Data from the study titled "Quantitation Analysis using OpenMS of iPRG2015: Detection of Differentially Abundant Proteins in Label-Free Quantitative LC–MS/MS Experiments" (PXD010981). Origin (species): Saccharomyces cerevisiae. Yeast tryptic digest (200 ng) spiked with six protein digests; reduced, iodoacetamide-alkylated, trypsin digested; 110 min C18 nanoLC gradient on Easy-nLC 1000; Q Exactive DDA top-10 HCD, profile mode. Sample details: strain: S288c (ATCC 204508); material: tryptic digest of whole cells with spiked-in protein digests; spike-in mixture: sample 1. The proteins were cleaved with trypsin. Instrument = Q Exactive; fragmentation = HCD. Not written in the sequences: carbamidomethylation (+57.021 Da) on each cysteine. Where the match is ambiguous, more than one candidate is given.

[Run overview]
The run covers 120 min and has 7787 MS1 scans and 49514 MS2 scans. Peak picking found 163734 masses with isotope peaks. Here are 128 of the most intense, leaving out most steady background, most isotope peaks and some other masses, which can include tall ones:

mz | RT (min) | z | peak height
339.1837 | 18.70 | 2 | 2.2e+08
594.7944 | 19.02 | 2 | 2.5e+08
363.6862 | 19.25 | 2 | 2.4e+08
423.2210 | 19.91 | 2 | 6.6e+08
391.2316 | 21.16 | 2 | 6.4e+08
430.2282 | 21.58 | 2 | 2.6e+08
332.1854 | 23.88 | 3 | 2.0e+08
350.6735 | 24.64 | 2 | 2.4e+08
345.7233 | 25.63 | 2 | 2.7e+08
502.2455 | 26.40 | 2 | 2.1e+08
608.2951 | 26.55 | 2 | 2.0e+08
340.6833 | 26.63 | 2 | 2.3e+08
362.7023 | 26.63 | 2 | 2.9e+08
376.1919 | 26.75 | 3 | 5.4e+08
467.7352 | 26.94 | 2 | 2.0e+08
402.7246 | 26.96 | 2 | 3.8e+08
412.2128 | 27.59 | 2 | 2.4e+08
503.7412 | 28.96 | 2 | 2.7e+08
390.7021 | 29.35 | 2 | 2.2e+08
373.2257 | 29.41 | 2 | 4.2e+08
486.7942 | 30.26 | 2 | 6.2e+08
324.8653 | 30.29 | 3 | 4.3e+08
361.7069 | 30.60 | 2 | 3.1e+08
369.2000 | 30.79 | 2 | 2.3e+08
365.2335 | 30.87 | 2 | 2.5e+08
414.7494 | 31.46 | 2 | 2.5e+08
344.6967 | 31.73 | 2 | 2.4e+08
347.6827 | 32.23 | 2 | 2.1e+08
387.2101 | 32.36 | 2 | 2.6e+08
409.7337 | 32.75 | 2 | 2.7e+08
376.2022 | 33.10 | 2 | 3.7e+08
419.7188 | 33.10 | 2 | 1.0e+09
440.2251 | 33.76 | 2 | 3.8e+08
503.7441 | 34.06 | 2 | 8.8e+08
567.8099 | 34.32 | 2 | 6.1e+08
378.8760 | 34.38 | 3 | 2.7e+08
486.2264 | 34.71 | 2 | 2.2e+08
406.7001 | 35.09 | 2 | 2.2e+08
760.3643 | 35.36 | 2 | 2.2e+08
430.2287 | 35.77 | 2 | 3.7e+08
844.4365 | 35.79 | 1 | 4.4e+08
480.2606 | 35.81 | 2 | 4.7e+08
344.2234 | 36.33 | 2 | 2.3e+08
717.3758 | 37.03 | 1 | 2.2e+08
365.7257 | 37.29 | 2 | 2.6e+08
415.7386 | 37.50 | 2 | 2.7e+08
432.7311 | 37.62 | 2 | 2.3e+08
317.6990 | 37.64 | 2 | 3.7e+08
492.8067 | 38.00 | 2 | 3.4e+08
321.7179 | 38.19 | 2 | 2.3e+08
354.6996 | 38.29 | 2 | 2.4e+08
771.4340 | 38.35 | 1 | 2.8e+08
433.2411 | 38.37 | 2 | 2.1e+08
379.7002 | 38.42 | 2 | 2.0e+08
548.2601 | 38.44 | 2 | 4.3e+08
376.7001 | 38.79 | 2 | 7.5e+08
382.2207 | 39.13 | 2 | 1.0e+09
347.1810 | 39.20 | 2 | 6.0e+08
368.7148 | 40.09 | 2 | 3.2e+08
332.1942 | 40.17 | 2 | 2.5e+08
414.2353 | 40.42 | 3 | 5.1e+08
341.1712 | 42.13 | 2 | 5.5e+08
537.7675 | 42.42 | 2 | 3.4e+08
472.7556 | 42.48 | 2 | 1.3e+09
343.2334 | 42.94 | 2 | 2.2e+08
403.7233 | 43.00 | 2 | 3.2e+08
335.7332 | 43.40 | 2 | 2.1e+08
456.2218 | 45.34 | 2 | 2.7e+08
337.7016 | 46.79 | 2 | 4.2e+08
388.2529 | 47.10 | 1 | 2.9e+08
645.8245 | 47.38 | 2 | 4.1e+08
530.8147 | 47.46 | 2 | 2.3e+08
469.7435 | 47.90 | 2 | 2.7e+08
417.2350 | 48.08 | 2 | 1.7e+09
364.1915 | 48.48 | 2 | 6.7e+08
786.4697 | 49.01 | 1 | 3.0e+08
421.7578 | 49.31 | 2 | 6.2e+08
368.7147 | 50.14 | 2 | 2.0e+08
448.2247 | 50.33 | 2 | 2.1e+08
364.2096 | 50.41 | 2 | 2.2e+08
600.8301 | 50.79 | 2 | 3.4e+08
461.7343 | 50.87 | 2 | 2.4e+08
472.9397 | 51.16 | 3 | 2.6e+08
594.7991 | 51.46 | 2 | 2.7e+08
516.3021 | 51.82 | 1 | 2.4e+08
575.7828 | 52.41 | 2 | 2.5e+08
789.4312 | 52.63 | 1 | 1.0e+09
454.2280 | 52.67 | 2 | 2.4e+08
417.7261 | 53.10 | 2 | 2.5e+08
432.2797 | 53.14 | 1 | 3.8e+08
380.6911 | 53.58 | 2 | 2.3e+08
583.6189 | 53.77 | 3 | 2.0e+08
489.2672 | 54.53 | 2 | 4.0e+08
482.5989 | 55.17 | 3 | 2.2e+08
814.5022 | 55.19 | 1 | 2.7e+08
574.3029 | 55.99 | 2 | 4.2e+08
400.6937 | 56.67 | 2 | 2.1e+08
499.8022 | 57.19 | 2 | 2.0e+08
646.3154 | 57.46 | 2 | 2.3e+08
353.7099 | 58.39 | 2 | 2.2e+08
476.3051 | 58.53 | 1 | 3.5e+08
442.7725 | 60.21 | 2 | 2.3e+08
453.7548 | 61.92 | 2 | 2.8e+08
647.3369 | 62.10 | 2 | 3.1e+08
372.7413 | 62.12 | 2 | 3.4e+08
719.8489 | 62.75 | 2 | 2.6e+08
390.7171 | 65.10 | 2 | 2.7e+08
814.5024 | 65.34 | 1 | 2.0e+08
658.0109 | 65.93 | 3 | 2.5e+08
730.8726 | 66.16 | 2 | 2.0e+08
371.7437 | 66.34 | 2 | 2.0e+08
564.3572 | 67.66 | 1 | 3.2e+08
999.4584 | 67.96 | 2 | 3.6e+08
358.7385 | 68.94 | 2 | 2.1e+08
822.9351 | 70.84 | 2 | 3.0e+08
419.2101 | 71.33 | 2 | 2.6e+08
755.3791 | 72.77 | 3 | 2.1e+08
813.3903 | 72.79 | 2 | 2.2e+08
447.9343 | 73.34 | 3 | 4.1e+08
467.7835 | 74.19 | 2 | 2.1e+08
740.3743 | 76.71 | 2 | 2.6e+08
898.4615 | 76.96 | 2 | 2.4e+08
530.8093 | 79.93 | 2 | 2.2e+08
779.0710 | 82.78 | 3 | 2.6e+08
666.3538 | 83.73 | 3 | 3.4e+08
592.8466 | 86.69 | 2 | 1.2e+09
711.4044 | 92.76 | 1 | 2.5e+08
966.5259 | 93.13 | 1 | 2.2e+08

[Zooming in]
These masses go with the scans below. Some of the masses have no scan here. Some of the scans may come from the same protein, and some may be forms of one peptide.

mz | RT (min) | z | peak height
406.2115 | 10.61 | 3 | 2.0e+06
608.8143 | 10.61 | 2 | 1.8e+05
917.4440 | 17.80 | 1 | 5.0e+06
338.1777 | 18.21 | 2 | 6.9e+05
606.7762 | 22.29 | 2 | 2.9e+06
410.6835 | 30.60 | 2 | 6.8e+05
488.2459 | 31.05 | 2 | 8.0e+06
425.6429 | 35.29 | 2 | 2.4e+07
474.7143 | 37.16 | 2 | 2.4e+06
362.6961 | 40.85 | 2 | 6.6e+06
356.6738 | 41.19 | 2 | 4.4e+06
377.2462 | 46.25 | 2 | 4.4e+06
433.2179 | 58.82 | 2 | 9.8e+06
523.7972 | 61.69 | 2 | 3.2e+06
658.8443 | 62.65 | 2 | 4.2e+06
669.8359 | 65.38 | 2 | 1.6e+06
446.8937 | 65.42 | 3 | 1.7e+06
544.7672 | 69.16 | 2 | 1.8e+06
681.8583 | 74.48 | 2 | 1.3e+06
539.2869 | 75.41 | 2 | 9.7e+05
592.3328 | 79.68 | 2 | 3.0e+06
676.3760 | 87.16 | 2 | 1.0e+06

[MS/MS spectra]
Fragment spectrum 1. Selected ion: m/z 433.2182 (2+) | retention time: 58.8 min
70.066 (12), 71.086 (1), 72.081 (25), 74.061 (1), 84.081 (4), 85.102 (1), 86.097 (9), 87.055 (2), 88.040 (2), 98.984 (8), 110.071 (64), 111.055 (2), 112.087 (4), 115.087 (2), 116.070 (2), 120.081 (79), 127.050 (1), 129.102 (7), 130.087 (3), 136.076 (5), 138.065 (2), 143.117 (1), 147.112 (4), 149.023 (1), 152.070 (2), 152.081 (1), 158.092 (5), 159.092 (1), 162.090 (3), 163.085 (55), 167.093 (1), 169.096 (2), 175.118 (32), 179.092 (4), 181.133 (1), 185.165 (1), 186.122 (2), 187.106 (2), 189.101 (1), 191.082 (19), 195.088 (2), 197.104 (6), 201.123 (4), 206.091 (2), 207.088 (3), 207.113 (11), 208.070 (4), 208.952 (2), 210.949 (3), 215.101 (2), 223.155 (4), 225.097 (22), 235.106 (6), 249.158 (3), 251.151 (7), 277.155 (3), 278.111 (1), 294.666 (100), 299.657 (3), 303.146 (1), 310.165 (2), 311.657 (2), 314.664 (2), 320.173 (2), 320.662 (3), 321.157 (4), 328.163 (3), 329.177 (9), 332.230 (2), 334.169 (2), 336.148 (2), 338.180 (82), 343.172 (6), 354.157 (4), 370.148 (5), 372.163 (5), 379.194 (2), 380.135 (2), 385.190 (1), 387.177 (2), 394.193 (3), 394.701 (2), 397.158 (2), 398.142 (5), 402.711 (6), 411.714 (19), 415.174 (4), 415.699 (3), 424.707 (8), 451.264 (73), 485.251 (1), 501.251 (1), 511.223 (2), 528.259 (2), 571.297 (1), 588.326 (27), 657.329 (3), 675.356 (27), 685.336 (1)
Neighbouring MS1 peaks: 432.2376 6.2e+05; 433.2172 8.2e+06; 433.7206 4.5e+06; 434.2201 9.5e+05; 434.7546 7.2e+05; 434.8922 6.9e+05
Fragment ions: none made
Putative peptide: unassigned

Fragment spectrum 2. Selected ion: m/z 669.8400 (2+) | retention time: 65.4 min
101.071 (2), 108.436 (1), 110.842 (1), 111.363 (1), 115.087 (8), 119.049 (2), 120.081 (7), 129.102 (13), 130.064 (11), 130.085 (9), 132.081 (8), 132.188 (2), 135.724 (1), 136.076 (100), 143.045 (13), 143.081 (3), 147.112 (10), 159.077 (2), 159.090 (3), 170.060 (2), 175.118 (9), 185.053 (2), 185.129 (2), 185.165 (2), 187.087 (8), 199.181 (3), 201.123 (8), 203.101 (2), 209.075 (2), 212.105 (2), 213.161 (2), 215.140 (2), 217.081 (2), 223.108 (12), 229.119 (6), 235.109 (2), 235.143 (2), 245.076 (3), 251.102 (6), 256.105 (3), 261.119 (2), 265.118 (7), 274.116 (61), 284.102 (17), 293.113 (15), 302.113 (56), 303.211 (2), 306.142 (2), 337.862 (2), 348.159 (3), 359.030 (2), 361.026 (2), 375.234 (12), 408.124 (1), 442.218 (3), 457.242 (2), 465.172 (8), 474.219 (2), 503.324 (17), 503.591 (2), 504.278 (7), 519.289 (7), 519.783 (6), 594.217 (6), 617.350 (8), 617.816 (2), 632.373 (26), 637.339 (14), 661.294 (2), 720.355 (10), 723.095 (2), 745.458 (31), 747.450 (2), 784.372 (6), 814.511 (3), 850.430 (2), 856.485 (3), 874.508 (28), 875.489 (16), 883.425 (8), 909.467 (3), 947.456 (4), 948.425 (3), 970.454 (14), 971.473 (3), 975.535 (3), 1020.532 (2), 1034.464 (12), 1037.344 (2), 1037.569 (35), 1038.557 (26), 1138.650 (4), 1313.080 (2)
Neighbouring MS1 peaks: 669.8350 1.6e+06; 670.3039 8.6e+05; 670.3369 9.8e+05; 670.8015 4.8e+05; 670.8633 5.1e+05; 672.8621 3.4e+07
Fragment ions: 147.112 [y1 +K], 303.211 [y2 +R], 503.324 [y4 +SI], 632.373 [y5 +E], 745.458 [y6 +I], 874.508 [y7 +E], 1037.569 [y8 +Y], 519.289 [y8²⁺], 302.113 [b2 +DW], 465.172 [b3 +Y], 594.217 [b4 +E], 129.102 [y1-H2O], 130.085 [y1-NH3], 856.485 [y7-H2O], 1020.532 [y8-NH3], 284.102 [b2-H2O], 274.116 [a2], 201.123 [int(SI)], 217.081 [int(ES)], 265.118 [int(YE-CO)], 293.113 [int(YE)], 136.076 [Imm-Y], 159.090 [Imm-W]
Putative peptide: DWYEIESIRK - 0.90

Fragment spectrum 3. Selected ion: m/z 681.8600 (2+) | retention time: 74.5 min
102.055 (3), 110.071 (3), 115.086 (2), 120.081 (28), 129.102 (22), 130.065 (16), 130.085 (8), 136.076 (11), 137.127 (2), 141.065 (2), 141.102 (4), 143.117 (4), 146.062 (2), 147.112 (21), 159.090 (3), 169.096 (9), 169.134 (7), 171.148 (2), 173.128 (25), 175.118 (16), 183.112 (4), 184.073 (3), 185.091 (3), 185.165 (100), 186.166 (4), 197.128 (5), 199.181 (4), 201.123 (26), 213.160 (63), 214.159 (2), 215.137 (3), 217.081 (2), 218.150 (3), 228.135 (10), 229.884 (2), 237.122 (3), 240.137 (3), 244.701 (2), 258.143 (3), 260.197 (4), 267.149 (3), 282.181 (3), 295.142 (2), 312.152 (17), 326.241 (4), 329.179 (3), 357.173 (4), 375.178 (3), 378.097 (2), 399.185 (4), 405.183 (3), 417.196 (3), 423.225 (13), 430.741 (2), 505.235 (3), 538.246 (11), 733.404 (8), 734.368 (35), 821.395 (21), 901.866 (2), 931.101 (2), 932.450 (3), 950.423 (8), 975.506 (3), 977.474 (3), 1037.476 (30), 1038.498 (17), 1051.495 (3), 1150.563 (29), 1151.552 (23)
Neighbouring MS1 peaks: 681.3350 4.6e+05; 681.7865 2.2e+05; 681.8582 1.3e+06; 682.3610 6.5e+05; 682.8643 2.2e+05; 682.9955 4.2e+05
Fragment ions: 147.112 [y1 +K], 423.225 [y3 +FE], 538.246 [y4 +D], 734.368 [y6 +PV], 821.395 [y7 +S], 1037.476 [y9 +SE], 1150.563 [y10 +L], 213.160 [b2 +LV], 326.241 [b3 +L], 129.102 [y1-H2O], 130.085 [y1-NH3], 258.143 [y2-H2O], 932.450 [y8-H2O], 185.165 [a2], 169.134 [int(PV-CO)], 173.128 [int(LS-CO)], 183.112 [int(LS-H2O)], 185.091 [int(SP)], 197.128 [int(PV)], 201.123 [int(LS)], 217.081 [int(SE)], 312.152 [int(PVD)], 399.185 [int(SPVD)], 417.196 [int(LSES)], 102.055 [Imm-E], 120.081 [Imm-F]
Putative peptide: LVLSESPVDFEK - 0.99

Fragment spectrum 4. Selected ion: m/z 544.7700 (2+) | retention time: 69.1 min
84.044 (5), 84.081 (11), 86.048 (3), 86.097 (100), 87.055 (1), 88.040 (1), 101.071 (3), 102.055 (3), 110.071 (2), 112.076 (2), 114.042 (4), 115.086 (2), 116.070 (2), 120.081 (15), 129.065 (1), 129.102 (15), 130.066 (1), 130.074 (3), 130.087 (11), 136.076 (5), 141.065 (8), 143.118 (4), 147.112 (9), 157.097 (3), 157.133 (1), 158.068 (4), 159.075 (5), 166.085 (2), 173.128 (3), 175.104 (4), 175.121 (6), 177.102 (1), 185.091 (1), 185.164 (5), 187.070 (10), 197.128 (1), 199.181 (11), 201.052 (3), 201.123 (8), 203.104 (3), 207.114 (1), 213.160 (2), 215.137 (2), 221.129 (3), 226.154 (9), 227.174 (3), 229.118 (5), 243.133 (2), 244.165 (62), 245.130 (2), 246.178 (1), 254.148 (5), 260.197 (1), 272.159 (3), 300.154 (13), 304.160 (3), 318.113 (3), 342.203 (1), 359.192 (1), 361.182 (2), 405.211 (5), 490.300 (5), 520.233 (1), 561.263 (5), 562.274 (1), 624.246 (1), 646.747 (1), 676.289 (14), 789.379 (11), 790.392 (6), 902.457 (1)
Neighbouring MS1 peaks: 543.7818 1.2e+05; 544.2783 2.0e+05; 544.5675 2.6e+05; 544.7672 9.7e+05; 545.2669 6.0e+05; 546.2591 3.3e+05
Fragment ions: 147.112 [y1 +K], 244.165 [y2 +P], 359.192 [y3 +D], 561.263 [y5 +AM], 676.289 [y6 +D], 789.379 [y7 +L], 902.457 [y8 +I], 187.070 [b2 +AD], 300.154 [b3 +I], 129.102 [y1-H2O], 130.087 [y1-NH3], 226.154 [y2-H2O], 159.075 [a2], 272.159 [a3], 199.181 [int(IL-CO)], 201.123 [int(DI-CO)], 227.174 [int(IL)], 229.118 [int(DI)], 318.113 [int(DAM)], 342.203 [int(DIL)], 84.081 [Imm-K-NH3], 86.097 [Imm-L/I], 88.040 [Imm-D]
Putative peptide: ADILDAMDPK - 0.90

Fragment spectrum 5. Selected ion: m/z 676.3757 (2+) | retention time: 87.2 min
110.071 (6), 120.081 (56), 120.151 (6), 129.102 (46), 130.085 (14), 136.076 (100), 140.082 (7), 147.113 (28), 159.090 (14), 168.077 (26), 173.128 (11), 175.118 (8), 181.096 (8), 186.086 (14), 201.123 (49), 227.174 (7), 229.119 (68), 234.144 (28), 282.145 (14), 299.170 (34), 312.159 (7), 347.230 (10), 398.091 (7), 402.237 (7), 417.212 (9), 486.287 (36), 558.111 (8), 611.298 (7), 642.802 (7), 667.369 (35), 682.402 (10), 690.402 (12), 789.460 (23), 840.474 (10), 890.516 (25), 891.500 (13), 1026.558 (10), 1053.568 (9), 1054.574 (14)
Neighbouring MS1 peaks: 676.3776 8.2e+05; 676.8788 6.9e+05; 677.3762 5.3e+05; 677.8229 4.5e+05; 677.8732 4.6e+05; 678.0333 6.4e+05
Fragment ions: 147.113 [y1 +K], 234.144 [y2 +S], 347.230 [y3 +L], 690.402 [y6 +ETL], 789.460 [y7 +V], 890.516 [y8 +T], 1053.568 [y9 +Y], 186.086 [b2 +QG], 299.170 [b3 +L], 129.102 [y1-H2O], 130.085 [y1-NH3], 168.077 [b2-H2O], 282.145 [b3-NH3], 667.369 [precursor-H2O²⁺], 173.128 [int(TV-CO)], 201.123 [int(TV)], 227.174 [int(LL)], 229.119 [int(VE)], 136.076 [Imm-Y]
Putative peptide: QGLYTVETLLSK - 0.99

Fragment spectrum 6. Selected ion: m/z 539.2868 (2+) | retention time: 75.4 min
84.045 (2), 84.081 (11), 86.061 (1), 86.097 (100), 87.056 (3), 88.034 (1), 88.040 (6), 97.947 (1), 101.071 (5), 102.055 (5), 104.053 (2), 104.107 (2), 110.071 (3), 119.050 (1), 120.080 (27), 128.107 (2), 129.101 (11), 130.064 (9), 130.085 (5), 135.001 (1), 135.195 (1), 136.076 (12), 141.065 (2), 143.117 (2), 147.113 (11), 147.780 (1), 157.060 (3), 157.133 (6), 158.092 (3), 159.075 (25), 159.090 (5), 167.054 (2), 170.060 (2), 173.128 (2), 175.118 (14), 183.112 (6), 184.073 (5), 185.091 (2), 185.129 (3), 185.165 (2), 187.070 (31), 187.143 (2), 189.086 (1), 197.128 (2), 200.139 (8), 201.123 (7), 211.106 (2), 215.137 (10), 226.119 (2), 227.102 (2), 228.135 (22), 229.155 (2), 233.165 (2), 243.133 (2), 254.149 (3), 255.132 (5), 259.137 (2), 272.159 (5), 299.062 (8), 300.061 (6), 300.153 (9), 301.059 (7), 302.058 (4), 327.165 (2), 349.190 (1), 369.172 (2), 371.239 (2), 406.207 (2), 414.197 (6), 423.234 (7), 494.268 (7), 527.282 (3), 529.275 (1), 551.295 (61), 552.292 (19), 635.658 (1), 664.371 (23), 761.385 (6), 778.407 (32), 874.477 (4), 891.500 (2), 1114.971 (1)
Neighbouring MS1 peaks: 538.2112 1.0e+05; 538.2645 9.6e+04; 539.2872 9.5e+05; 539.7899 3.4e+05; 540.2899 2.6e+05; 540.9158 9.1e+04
Fragment ions: 175.118 [y1 +R], 423.234 [y3 +FT], 494.268 [y4 +A], 551.295 [y5 +G], 664.371 [y6 +L], 778.407 [y7 +N], 891.500 [y8 +L], 187.070 [b2 +DA], 300.153 [b3 +L], 414.197 [b4 +N], 527.282 [b5 +L], 158.092 [y1-NH3], 259.137 [y2-NH3], 406.207 [y3-NH3], 761.385 [y7-NH3], 874.477 [y8-NH3], 88.040 [a1], 159.075 [a2], 272.159 [a3], 157.133 [int(AL-CO)], 185.129 [int(AL)], 200.139 [int(LN-CO)], 228.135 [int(LN)], 86.097 [Imm-L/I], 87.056 [Imm-N], 120.080 [Imm-F]
Putative peptide: DALNLGAFTR - 0.99

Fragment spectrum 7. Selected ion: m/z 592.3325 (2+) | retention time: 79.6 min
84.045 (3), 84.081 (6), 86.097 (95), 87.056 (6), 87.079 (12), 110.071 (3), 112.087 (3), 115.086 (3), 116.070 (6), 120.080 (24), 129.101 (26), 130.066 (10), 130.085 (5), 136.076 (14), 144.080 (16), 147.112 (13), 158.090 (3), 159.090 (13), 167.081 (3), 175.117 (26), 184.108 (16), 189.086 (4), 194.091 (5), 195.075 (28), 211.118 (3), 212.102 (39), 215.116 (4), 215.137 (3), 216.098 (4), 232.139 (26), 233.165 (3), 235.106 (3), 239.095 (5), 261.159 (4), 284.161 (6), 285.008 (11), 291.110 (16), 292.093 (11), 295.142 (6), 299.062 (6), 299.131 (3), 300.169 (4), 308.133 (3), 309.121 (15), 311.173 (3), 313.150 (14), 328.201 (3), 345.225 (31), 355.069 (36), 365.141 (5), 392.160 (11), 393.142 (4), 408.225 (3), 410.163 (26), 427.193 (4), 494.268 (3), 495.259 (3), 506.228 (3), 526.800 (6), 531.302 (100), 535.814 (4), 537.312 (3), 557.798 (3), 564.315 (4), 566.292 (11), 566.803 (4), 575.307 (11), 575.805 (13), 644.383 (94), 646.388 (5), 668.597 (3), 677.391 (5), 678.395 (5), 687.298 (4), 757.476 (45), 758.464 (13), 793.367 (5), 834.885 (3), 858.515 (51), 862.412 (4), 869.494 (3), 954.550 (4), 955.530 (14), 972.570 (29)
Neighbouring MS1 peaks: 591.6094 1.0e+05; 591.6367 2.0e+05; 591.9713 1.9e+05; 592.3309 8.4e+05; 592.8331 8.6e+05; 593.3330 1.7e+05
Fragment ions: 175.117 [y1 +R], 232.139 [y2 +G], 345.225 [y3 +L], 531.302 [y4 +W], 644.383 [y5 +I], 757.476 [y6 +L], 858.515 [y7 +T], 972.570 [y8 +N], 212.102 [b2 +NP], 427.193 [b4 +NT], 158.090 [y1-NH3], 215.116 [y2-NH3], 328.201 [y3-NH3], 954.550 [y8-H2O], 955.530 [y8-NH3], 526.800 [y9-NH3²⁺], 194.091 [b2-H2O], 195.075 [b2-NH3], 308.133 [b3-H2O], 309.121 [b3-NH3], 410.163 [b4-NH3], 87.056 [a1], 184.108 [a2], 215.137 [int(TL)], 216.098 [int(NT)], 300.169 [int(IW)], 313.150 [int(PNT)], 86.097 [Imm-L/I], 112.087 [Imm-R-NH3], 159.090 [Imm-W]
Putative peptide: NPNTLIWLGR - 0.99

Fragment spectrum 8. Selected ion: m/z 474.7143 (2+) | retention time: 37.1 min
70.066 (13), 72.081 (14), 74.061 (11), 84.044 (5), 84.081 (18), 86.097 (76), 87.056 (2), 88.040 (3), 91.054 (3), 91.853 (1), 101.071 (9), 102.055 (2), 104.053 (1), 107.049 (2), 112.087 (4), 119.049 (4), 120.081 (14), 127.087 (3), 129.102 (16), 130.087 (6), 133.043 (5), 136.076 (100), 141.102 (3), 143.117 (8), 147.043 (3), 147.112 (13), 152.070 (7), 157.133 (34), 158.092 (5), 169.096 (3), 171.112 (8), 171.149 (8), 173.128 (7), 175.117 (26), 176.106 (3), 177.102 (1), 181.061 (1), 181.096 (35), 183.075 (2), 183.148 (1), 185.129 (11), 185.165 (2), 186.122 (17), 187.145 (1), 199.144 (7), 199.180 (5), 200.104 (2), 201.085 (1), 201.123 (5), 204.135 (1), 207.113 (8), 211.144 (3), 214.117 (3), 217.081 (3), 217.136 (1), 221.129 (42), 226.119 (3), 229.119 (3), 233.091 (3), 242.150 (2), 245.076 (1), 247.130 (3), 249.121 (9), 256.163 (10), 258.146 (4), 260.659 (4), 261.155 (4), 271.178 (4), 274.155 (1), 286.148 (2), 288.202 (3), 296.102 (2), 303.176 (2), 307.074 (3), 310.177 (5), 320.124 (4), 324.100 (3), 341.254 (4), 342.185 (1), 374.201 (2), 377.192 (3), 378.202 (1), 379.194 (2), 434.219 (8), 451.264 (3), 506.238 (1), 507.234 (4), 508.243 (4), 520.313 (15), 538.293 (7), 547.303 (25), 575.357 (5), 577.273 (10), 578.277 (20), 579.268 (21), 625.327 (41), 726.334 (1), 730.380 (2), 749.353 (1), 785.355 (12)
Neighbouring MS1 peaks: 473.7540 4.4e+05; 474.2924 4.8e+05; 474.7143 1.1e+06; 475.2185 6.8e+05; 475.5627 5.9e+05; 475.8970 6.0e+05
Fragment ions: 175.117 [y1 +R], 288.202 [y2 +L], 451.264 [y3 +Y], 538.293 [y4 +S], 625.327 [y5 +S], 785.355 [y6 +C], 324.100 [b2 +YC], 158.092 [y1-NH3], 271.178 [y2-NH3], 296.102 [a2], 86.097 [Imm-L/I], 112.087 [Imm-R-NH3], 133.043 [Imm-C(cam)], 136.076 [Imm-Y]
Putative peptide: YCSSYLR - 0.99

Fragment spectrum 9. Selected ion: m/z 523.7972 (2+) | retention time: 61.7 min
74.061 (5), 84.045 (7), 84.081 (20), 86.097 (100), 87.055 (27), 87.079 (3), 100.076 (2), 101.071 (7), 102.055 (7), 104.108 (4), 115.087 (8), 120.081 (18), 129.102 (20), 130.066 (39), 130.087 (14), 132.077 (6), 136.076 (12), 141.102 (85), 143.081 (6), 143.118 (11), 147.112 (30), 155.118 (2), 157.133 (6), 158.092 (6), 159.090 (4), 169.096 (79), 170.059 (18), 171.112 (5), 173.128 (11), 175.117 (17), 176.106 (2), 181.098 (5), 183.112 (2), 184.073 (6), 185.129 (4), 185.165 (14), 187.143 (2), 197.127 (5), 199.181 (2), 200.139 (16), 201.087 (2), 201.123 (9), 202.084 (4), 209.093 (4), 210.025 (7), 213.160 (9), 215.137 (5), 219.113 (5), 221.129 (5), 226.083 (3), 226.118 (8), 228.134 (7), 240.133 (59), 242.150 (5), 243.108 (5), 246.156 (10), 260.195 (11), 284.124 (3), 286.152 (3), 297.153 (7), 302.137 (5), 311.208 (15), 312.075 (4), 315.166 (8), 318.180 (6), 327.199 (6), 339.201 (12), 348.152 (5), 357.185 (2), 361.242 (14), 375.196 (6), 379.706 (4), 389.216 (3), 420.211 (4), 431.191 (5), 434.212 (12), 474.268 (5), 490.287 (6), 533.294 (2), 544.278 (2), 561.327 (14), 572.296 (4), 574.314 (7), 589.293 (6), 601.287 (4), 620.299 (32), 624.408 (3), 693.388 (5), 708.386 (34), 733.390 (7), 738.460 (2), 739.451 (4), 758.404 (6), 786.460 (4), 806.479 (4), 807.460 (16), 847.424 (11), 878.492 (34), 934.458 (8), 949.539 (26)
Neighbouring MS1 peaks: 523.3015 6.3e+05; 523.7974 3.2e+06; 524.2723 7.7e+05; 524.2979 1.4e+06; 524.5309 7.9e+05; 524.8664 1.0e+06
Fragment ions: 147.112 [y1 +K], 260.195 [y2 +L], 361.242 [y3 +T], 490.287 [y4 +E], 561.327 [y5 +A], 708.386 [y6 +F], 807.460 [y7 +V], 878.492 [y8 +A], 949.539 [y9 +A], 169.096 [b2 +PA], 240.133 [b3 +A], 339.201 [b4 +V], 129.102 [y1-H2O], 130.087 [y1-NH3], 141.102 [a2], 311.208 [a4], 115.087 [int(AA-CO)], 143.081 [int(AA)], 143.118 [int(AV-CO)], 171.112 [int(AV)], 187.143 [int(TL-CO)], 197.127 [int(TL-H2O)], 201.087 [int(AE)], 215.137 [int(TL)], 219.113 [int(FA)], 242.150 [int(AAV)], 318.180 [int(AVF)], 348.152 [int(FAE)], 389.216 [int(AAVF)], 74.061 [Imm-T], 84.045 [Imm-E-H2O], 84.081 [Imm-K-NH3], 86.097 [Imm-L/I], 102.055 [Imm-E], 120.081 [Imm-F]
Putative peptide: PAAVFAETLK - 0.99

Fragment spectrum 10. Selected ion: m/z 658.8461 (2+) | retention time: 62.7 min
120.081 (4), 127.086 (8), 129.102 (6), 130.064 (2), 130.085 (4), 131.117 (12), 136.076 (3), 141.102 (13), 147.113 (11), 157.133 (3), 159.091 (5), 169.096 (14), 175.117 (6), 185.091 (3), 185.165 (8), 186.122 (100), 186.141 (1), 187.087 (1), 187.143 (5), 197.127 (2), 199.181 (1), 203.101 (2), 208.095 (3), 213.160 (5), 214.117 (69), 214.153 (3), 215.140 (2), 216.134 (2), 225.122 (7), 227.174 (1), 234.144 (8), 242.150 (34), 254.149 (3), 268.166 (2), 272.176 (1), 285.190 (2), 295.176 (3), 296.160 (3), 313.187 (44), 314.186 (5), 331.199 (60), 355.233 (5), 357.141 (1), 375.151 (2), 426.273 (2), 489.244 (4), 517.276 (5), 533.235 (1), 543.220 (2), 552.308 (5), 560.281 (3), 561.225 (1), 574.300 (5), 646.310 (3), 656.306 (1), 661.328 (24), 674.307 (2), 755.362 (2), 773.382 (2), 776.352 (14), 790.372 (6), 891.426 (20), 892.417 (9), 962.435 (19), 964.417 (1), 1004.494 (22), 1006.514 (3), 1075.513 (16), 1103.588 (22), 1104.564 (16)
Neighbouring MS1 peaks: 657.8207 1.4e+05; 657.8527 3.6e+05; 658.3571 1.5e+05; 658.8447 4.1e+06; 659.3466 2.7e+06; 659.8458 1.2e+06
Fragment ions: 147.113 [y1 +K], 234.144 [y2 +S], 331.199 [y3 +P], 517.276 [y4 +W], 574.300 [y5 +G], 661.328 [y6 +S], 790.372 [y7 +E], 891.426 [y8 +T], 1004.494 [y9 +I], 1103.588 [y10 +V], 214.117 [b2 +NV], 313.187 [b3 +V], 426.273 [b4 +I], 129.102 [y1-H2O], 130.085 [y1-NH3], 216.134 [y2-H2O], 295.176 [b3-H2O], 296.160 [b3-NH3], 186.122 [a2], 285.190 [a3], 185.091 [int(PS)], 185.165 [int(VI-CO)], 187.143 [int(IT-CO)], 197.127 [int(IT-H2O)], 213.160 [int(VI)], 215.140 [int(IT)], 375.151 [int(TESG)], 159.091 [Imm-W]
Putative peptide: NVVITESGWPSK - 0.99

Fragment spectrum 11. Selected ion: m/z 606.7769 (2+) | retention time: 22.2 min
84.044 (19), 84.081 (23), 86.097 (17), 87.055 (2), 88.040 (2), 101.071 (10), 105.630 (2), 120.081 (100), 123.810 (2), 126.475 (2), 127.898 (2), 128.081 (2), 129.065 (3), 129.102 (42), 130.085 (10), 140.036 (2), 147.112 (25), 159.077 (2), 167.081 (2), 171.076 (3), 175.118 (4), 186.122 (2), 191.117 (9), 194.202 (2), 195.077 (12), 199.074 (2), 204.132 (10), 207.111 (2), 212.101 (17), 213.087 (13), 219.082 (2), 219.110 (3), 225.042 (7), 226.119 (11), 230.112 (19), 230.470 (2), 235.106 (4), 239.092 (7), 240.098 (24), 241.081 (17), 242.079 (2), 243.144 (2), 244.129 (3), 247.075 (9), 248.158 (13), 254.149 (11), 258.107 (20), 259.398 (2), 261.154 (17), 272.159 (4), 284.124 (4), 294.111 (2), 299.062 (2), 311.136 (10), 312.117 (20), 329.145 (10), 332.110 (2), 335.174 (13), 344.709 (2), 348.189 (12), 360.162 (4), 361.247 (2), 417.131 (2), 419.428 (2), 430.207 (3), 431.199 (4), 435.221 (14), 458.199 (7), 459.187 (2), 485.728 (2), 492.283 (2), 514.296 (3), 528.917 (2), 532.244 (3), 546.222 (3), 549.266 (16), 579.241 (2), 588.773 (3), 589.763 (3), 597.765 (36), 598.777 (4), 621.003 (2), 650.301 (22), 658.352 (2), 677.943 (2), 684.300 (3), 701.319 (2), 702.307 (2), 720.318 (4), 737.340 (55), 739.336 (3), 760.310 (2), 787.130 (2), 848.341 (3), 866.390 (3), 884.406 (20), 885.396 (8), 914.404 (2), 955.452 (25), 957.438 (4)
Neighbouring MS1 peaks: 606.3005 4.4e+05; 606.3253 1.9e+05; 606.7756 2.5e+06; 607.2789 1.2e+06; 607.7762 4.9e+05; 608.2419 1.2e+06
Fragment ions: 147.112 [y1 +K], 261.154 [y2 +N], 348.189 [y3 +S], 435.221 [y4 +S], 549.266 [y5 +N], 650.301 [y6 +T], 737.340 [y7 +S], 884.406 [y8 +F], 955.452 [y9 +A], 258.107 [b2 +QE], 329.145 [b3 +A], 129.102 [y1-H2O], 130.085 [y1-NH3], 243.144 [y2-H2O], 244.129 [y2-NH3], 532.244 [y5-NH3], 720.318 [y7-NH3], 866.390 [y8-H2O], 240.098 [b2-H2O], 241.081 [b2-NH3], 311.136 [b3-H2O], 312.117 [b3-NH3], 458.199 [b4-H2O], 459.187 [b4-NH3], 546.222 [b5-NH3], 848.341 [b8-NH3], 101.071 [a1], 230.112 [a2], 597.765 [precursor-H2O²⁺], 207.111 [int(FS-CO)], 235.106 [int(FS)], 84.044 [Imm-E-H2O], 84.081 [Imm-K-NH3], 87.055 [Imm-N], 120.081 [Imm-F]
Putative peptide: QEAFSTNSSNK - 0.99

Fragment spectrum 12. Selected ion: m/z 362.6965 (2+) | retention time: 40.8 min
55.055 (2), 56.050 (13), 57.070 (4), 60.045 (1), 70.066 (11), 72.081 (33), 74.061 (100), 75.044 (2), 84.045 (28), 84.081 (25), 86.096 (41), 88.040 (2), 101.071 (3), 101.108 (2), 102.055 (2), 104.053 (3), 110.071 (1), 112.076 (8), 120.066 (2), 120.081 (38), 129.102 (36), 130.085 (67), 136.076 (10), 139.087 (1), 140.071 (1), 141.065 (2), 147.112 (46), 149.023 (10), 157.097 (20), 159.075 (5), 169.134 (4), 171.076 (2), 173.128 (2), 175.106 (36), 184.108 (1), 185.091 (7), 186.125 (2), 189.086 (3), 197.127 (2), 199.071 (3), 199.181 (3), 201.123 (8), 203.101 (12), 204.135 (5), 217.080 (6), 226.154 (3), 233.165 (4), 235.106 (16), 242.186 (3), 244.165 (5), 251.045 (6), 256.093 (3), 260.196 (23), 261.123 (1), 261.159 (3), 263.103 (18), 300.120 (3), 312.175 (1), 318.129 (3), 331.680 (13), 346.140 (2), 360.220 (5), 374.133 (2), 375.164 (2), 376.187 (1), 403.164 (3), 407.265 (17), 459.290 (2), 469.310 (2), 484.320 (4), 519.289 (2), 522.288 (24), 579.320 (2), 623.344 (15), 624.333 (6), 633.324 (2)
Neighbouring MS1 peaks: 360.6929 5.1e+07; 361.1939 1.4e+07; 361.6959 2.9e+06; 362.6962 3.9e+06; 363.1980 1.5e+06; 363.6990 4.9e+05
Fragment ions: none made
Putative peptide: not identified

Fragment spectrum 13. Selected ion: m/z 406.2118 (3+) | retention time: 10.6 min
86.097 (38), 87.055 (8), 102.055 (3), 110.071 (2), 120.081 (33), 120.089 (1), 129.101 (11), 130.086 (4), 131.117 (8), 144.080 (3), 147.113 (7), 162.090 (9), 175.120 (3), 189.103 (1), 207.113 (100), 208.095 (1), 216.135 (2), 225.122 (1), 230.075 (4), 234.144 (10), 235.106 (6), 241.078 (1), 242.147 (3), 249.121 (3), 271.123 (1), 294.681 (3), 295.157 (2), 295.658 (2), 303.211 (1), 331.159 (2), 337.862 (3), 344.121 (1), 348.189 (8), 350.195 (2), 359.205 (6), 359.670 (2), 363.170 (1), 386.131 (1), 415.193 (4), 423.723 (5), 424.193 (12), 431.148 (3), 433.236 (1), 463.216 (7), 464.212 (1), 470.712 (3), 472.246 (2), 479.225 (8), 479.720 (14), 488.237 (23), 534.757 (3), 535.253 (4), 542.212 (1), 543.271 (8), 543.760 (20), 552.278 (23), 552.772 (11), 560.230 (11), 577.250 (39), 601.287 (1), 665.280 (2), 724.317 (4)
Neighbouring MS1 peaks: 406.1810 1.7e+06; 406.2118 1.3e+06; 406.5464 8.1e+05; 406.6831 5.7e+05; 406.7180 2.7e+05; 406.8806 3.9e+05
Fragment ions: 147.113 [y1 +K], 303.211 [y2 +R], 294.681 [y4²⁺ +RE], 359.205 [y5²⁺ +E], 423.723 [y6²⁺ +E], 488.237 [y7²⁺ +E], 552.278 [y8²⁺ +Q], 242.147 [b2 +LQ], 129.101 [y1-H2O], 130.086 [y1-NH3], 350.195 [y5-H2O²⁺], 543.271 [y8-H2O²⁺], 543.760 [y8-NH3²⁺], 225.122 [b2-NH3], 415.193 [int(EER)], 86.097 [Imm-L/I], 102.055 [Imm-E]
Putative peptide: LQEEERERK - 0.95

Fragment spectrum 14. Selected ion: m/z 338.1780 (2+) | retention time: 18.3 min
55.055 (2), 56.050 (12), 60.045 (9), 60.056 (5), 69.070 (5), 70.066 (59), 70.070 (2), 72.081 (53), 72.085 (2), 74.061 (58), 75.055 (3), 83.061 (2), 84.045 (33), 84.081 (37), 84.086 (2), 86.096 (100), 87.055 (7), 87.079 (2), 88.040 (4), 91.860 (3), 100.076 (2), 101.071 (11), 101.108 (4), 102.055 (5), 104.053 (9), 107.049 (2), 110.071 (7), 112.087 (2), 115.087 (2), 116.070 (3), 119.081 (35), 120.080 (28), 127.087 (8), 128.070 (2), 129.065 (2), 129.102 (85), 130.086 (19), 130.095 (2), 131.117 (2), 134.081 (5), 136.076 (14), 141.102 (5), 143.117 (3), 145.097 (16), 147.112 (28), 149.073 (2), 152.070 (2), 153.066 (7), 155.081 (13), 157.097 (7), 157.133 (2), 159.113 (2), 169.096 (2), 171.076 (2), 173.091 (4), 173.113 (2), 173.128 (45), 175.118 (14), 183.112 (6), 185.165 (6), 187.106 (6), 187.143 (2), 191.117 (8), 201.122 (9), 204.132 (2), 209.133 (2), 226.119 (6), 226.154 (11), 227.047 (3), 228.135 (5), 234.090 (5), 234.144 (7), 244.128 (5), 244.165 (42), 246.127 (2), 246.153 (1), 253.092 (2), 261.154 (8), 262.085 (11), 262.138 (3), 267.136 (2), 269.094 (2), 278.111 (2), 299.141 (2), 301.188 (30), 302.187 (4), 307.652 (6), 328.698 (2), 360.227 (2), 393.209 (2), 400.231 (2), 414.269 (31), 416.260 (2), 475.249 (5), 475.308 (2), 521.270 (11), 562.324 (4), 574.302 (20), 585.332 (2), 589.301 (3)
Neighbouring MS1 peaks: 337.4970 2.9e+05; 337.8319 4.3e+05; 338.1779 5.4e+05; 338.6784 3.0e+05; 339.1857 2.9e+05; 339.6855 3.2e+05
Fragment ions: none made
Putative peptide: unknown

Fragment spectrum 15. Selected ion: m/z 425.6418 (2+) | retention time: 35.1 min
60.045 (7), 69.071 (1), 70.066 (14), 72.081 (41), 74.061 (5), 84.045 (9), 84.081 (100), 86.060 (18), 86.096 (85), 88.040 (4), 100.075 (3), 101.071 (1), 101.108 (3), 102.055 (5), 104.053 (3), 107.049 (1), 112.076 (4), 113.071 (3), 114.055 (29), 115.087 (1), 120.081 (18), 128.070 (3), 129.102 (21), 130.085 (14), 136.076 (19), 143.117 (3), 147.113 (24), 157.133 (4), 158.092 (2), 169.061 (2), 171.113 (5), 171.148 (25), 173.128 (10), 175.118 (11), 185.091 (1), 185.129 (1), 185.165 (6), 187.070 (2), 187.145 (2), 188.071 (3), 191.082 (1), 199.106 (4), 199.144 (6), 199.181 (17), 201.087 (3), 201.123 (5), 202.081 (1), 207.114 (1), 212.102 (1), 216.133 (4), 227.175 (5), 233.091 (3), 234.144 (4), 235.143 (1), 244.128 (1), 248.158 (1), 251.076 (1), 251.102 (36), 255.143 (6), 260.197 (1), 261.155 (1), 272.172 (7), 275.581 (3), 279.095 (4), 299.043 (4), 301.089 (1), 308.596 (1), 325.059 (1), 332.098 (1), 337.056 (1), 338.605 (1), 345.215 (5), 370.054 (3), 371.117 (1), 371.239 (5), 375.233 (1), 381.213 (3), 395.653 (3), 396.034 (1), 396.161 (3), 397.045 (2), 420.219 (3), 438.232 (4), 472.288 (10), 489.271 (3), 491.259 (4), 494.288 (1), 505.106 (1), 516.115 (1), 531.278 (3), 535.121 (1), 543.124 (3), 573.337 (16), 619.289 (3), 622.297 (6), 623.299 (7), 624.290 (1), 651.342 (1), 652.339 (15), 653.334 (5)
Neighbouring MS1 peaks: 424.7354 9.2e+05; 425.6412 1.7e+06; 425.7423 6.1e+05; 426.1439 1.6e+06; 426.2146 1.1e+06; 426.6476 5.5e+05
Fragment ions: none made
Putative peptide: no peptide assigned

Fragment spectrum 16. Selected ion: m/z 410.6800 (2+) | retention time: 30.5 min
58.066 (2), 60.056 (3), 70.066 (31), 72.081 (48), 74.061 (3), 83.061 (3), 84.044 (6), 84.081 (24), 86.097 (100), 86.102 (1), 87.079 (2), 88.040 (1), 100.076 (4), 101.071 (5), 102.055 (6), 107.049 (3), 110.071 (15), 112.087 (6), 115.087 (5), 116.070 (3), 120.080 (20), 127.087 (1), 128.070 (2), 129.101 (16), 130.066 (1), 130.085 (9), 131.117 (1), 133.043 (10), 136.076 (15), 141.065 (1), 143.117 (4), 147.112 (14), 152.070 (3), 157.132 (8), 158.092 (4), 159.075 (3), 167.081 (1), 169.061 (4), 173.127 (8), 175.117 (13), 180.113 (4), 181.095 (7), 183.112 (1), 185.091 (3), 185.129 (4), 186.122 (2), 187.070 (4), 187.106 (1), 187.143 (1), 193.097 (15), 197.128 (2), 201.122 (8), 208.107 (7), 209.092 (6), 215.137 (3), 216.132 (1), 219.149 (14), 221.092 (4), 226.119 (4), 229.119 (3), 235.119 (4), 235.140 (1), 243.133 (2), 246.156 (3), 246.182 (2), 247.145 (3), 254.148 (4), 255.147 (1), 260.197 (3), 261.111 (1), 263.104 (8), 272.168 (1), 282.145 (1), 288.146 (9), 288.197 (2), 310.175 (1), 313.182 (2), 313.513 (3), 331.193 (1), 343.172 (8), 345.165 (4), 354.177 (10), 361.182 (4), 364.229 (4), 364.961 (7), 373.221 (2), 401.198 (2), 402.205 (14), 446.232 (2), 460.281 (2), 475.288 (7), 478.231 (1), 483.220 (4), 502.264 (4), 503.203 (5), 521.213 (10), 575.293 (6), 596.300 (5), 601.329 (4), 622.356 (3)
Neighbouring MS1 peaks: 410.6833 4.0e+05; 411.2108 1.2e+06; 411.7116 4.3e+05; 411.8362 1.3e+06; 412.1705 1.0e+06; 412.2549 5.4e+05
Fragment ions: none made
Putative peptide: no peptide assigned

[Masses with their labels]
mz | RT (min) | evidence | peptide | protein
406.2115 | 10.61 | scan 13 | LQEEERERK | RPS17B (or a close relative)
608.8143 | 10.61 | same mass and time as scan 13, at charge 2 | LQEEERERK | RPS17B (or a close relative)
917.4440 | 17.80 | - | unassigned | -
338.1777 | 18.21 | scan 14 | unassigned | -
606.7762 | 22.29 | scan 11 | QEAFSTNSSNK | SHP1
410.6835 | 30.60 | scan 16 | unassigned | -
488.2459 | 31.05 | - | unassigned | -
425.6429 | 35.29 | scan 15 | unassigned | -
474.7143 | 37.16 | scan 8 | YCSSYLR | MOT2
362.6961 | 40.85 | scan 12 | unassigned | -
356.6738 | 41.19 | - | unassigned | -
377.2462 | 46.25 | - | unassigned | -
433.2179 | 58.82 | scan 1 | unassigned | -
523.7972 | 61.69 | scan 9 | PAAVFAETLK | RPL4B
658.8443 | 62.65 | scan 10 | NVVITESGWPSK | SCW4
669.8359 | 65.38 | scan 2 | DWYEIESIRK | YFR006W
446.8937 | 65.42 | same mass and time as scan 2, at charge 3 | DWYEIESIRK | YFR006W
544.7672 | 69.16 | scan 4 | ADILDAMDPK | COA6
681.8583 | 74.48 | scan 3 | LVLSESPVDFEK | SIN4
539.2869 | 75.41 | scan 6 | DALNLGAFTR | UBR1
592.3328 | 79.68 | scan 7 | NPNTLIWLGR | APD1
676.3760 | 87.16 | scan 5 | QGLYTVETLLSK | UBR1

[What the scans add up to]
- Scans 5 and 6: 2 peptides of E3 ubiquitin-protein ligase UBR1 (UBR1, P19812). These scans cover residues 631-642 and 1030-1039 of its 1950 residues.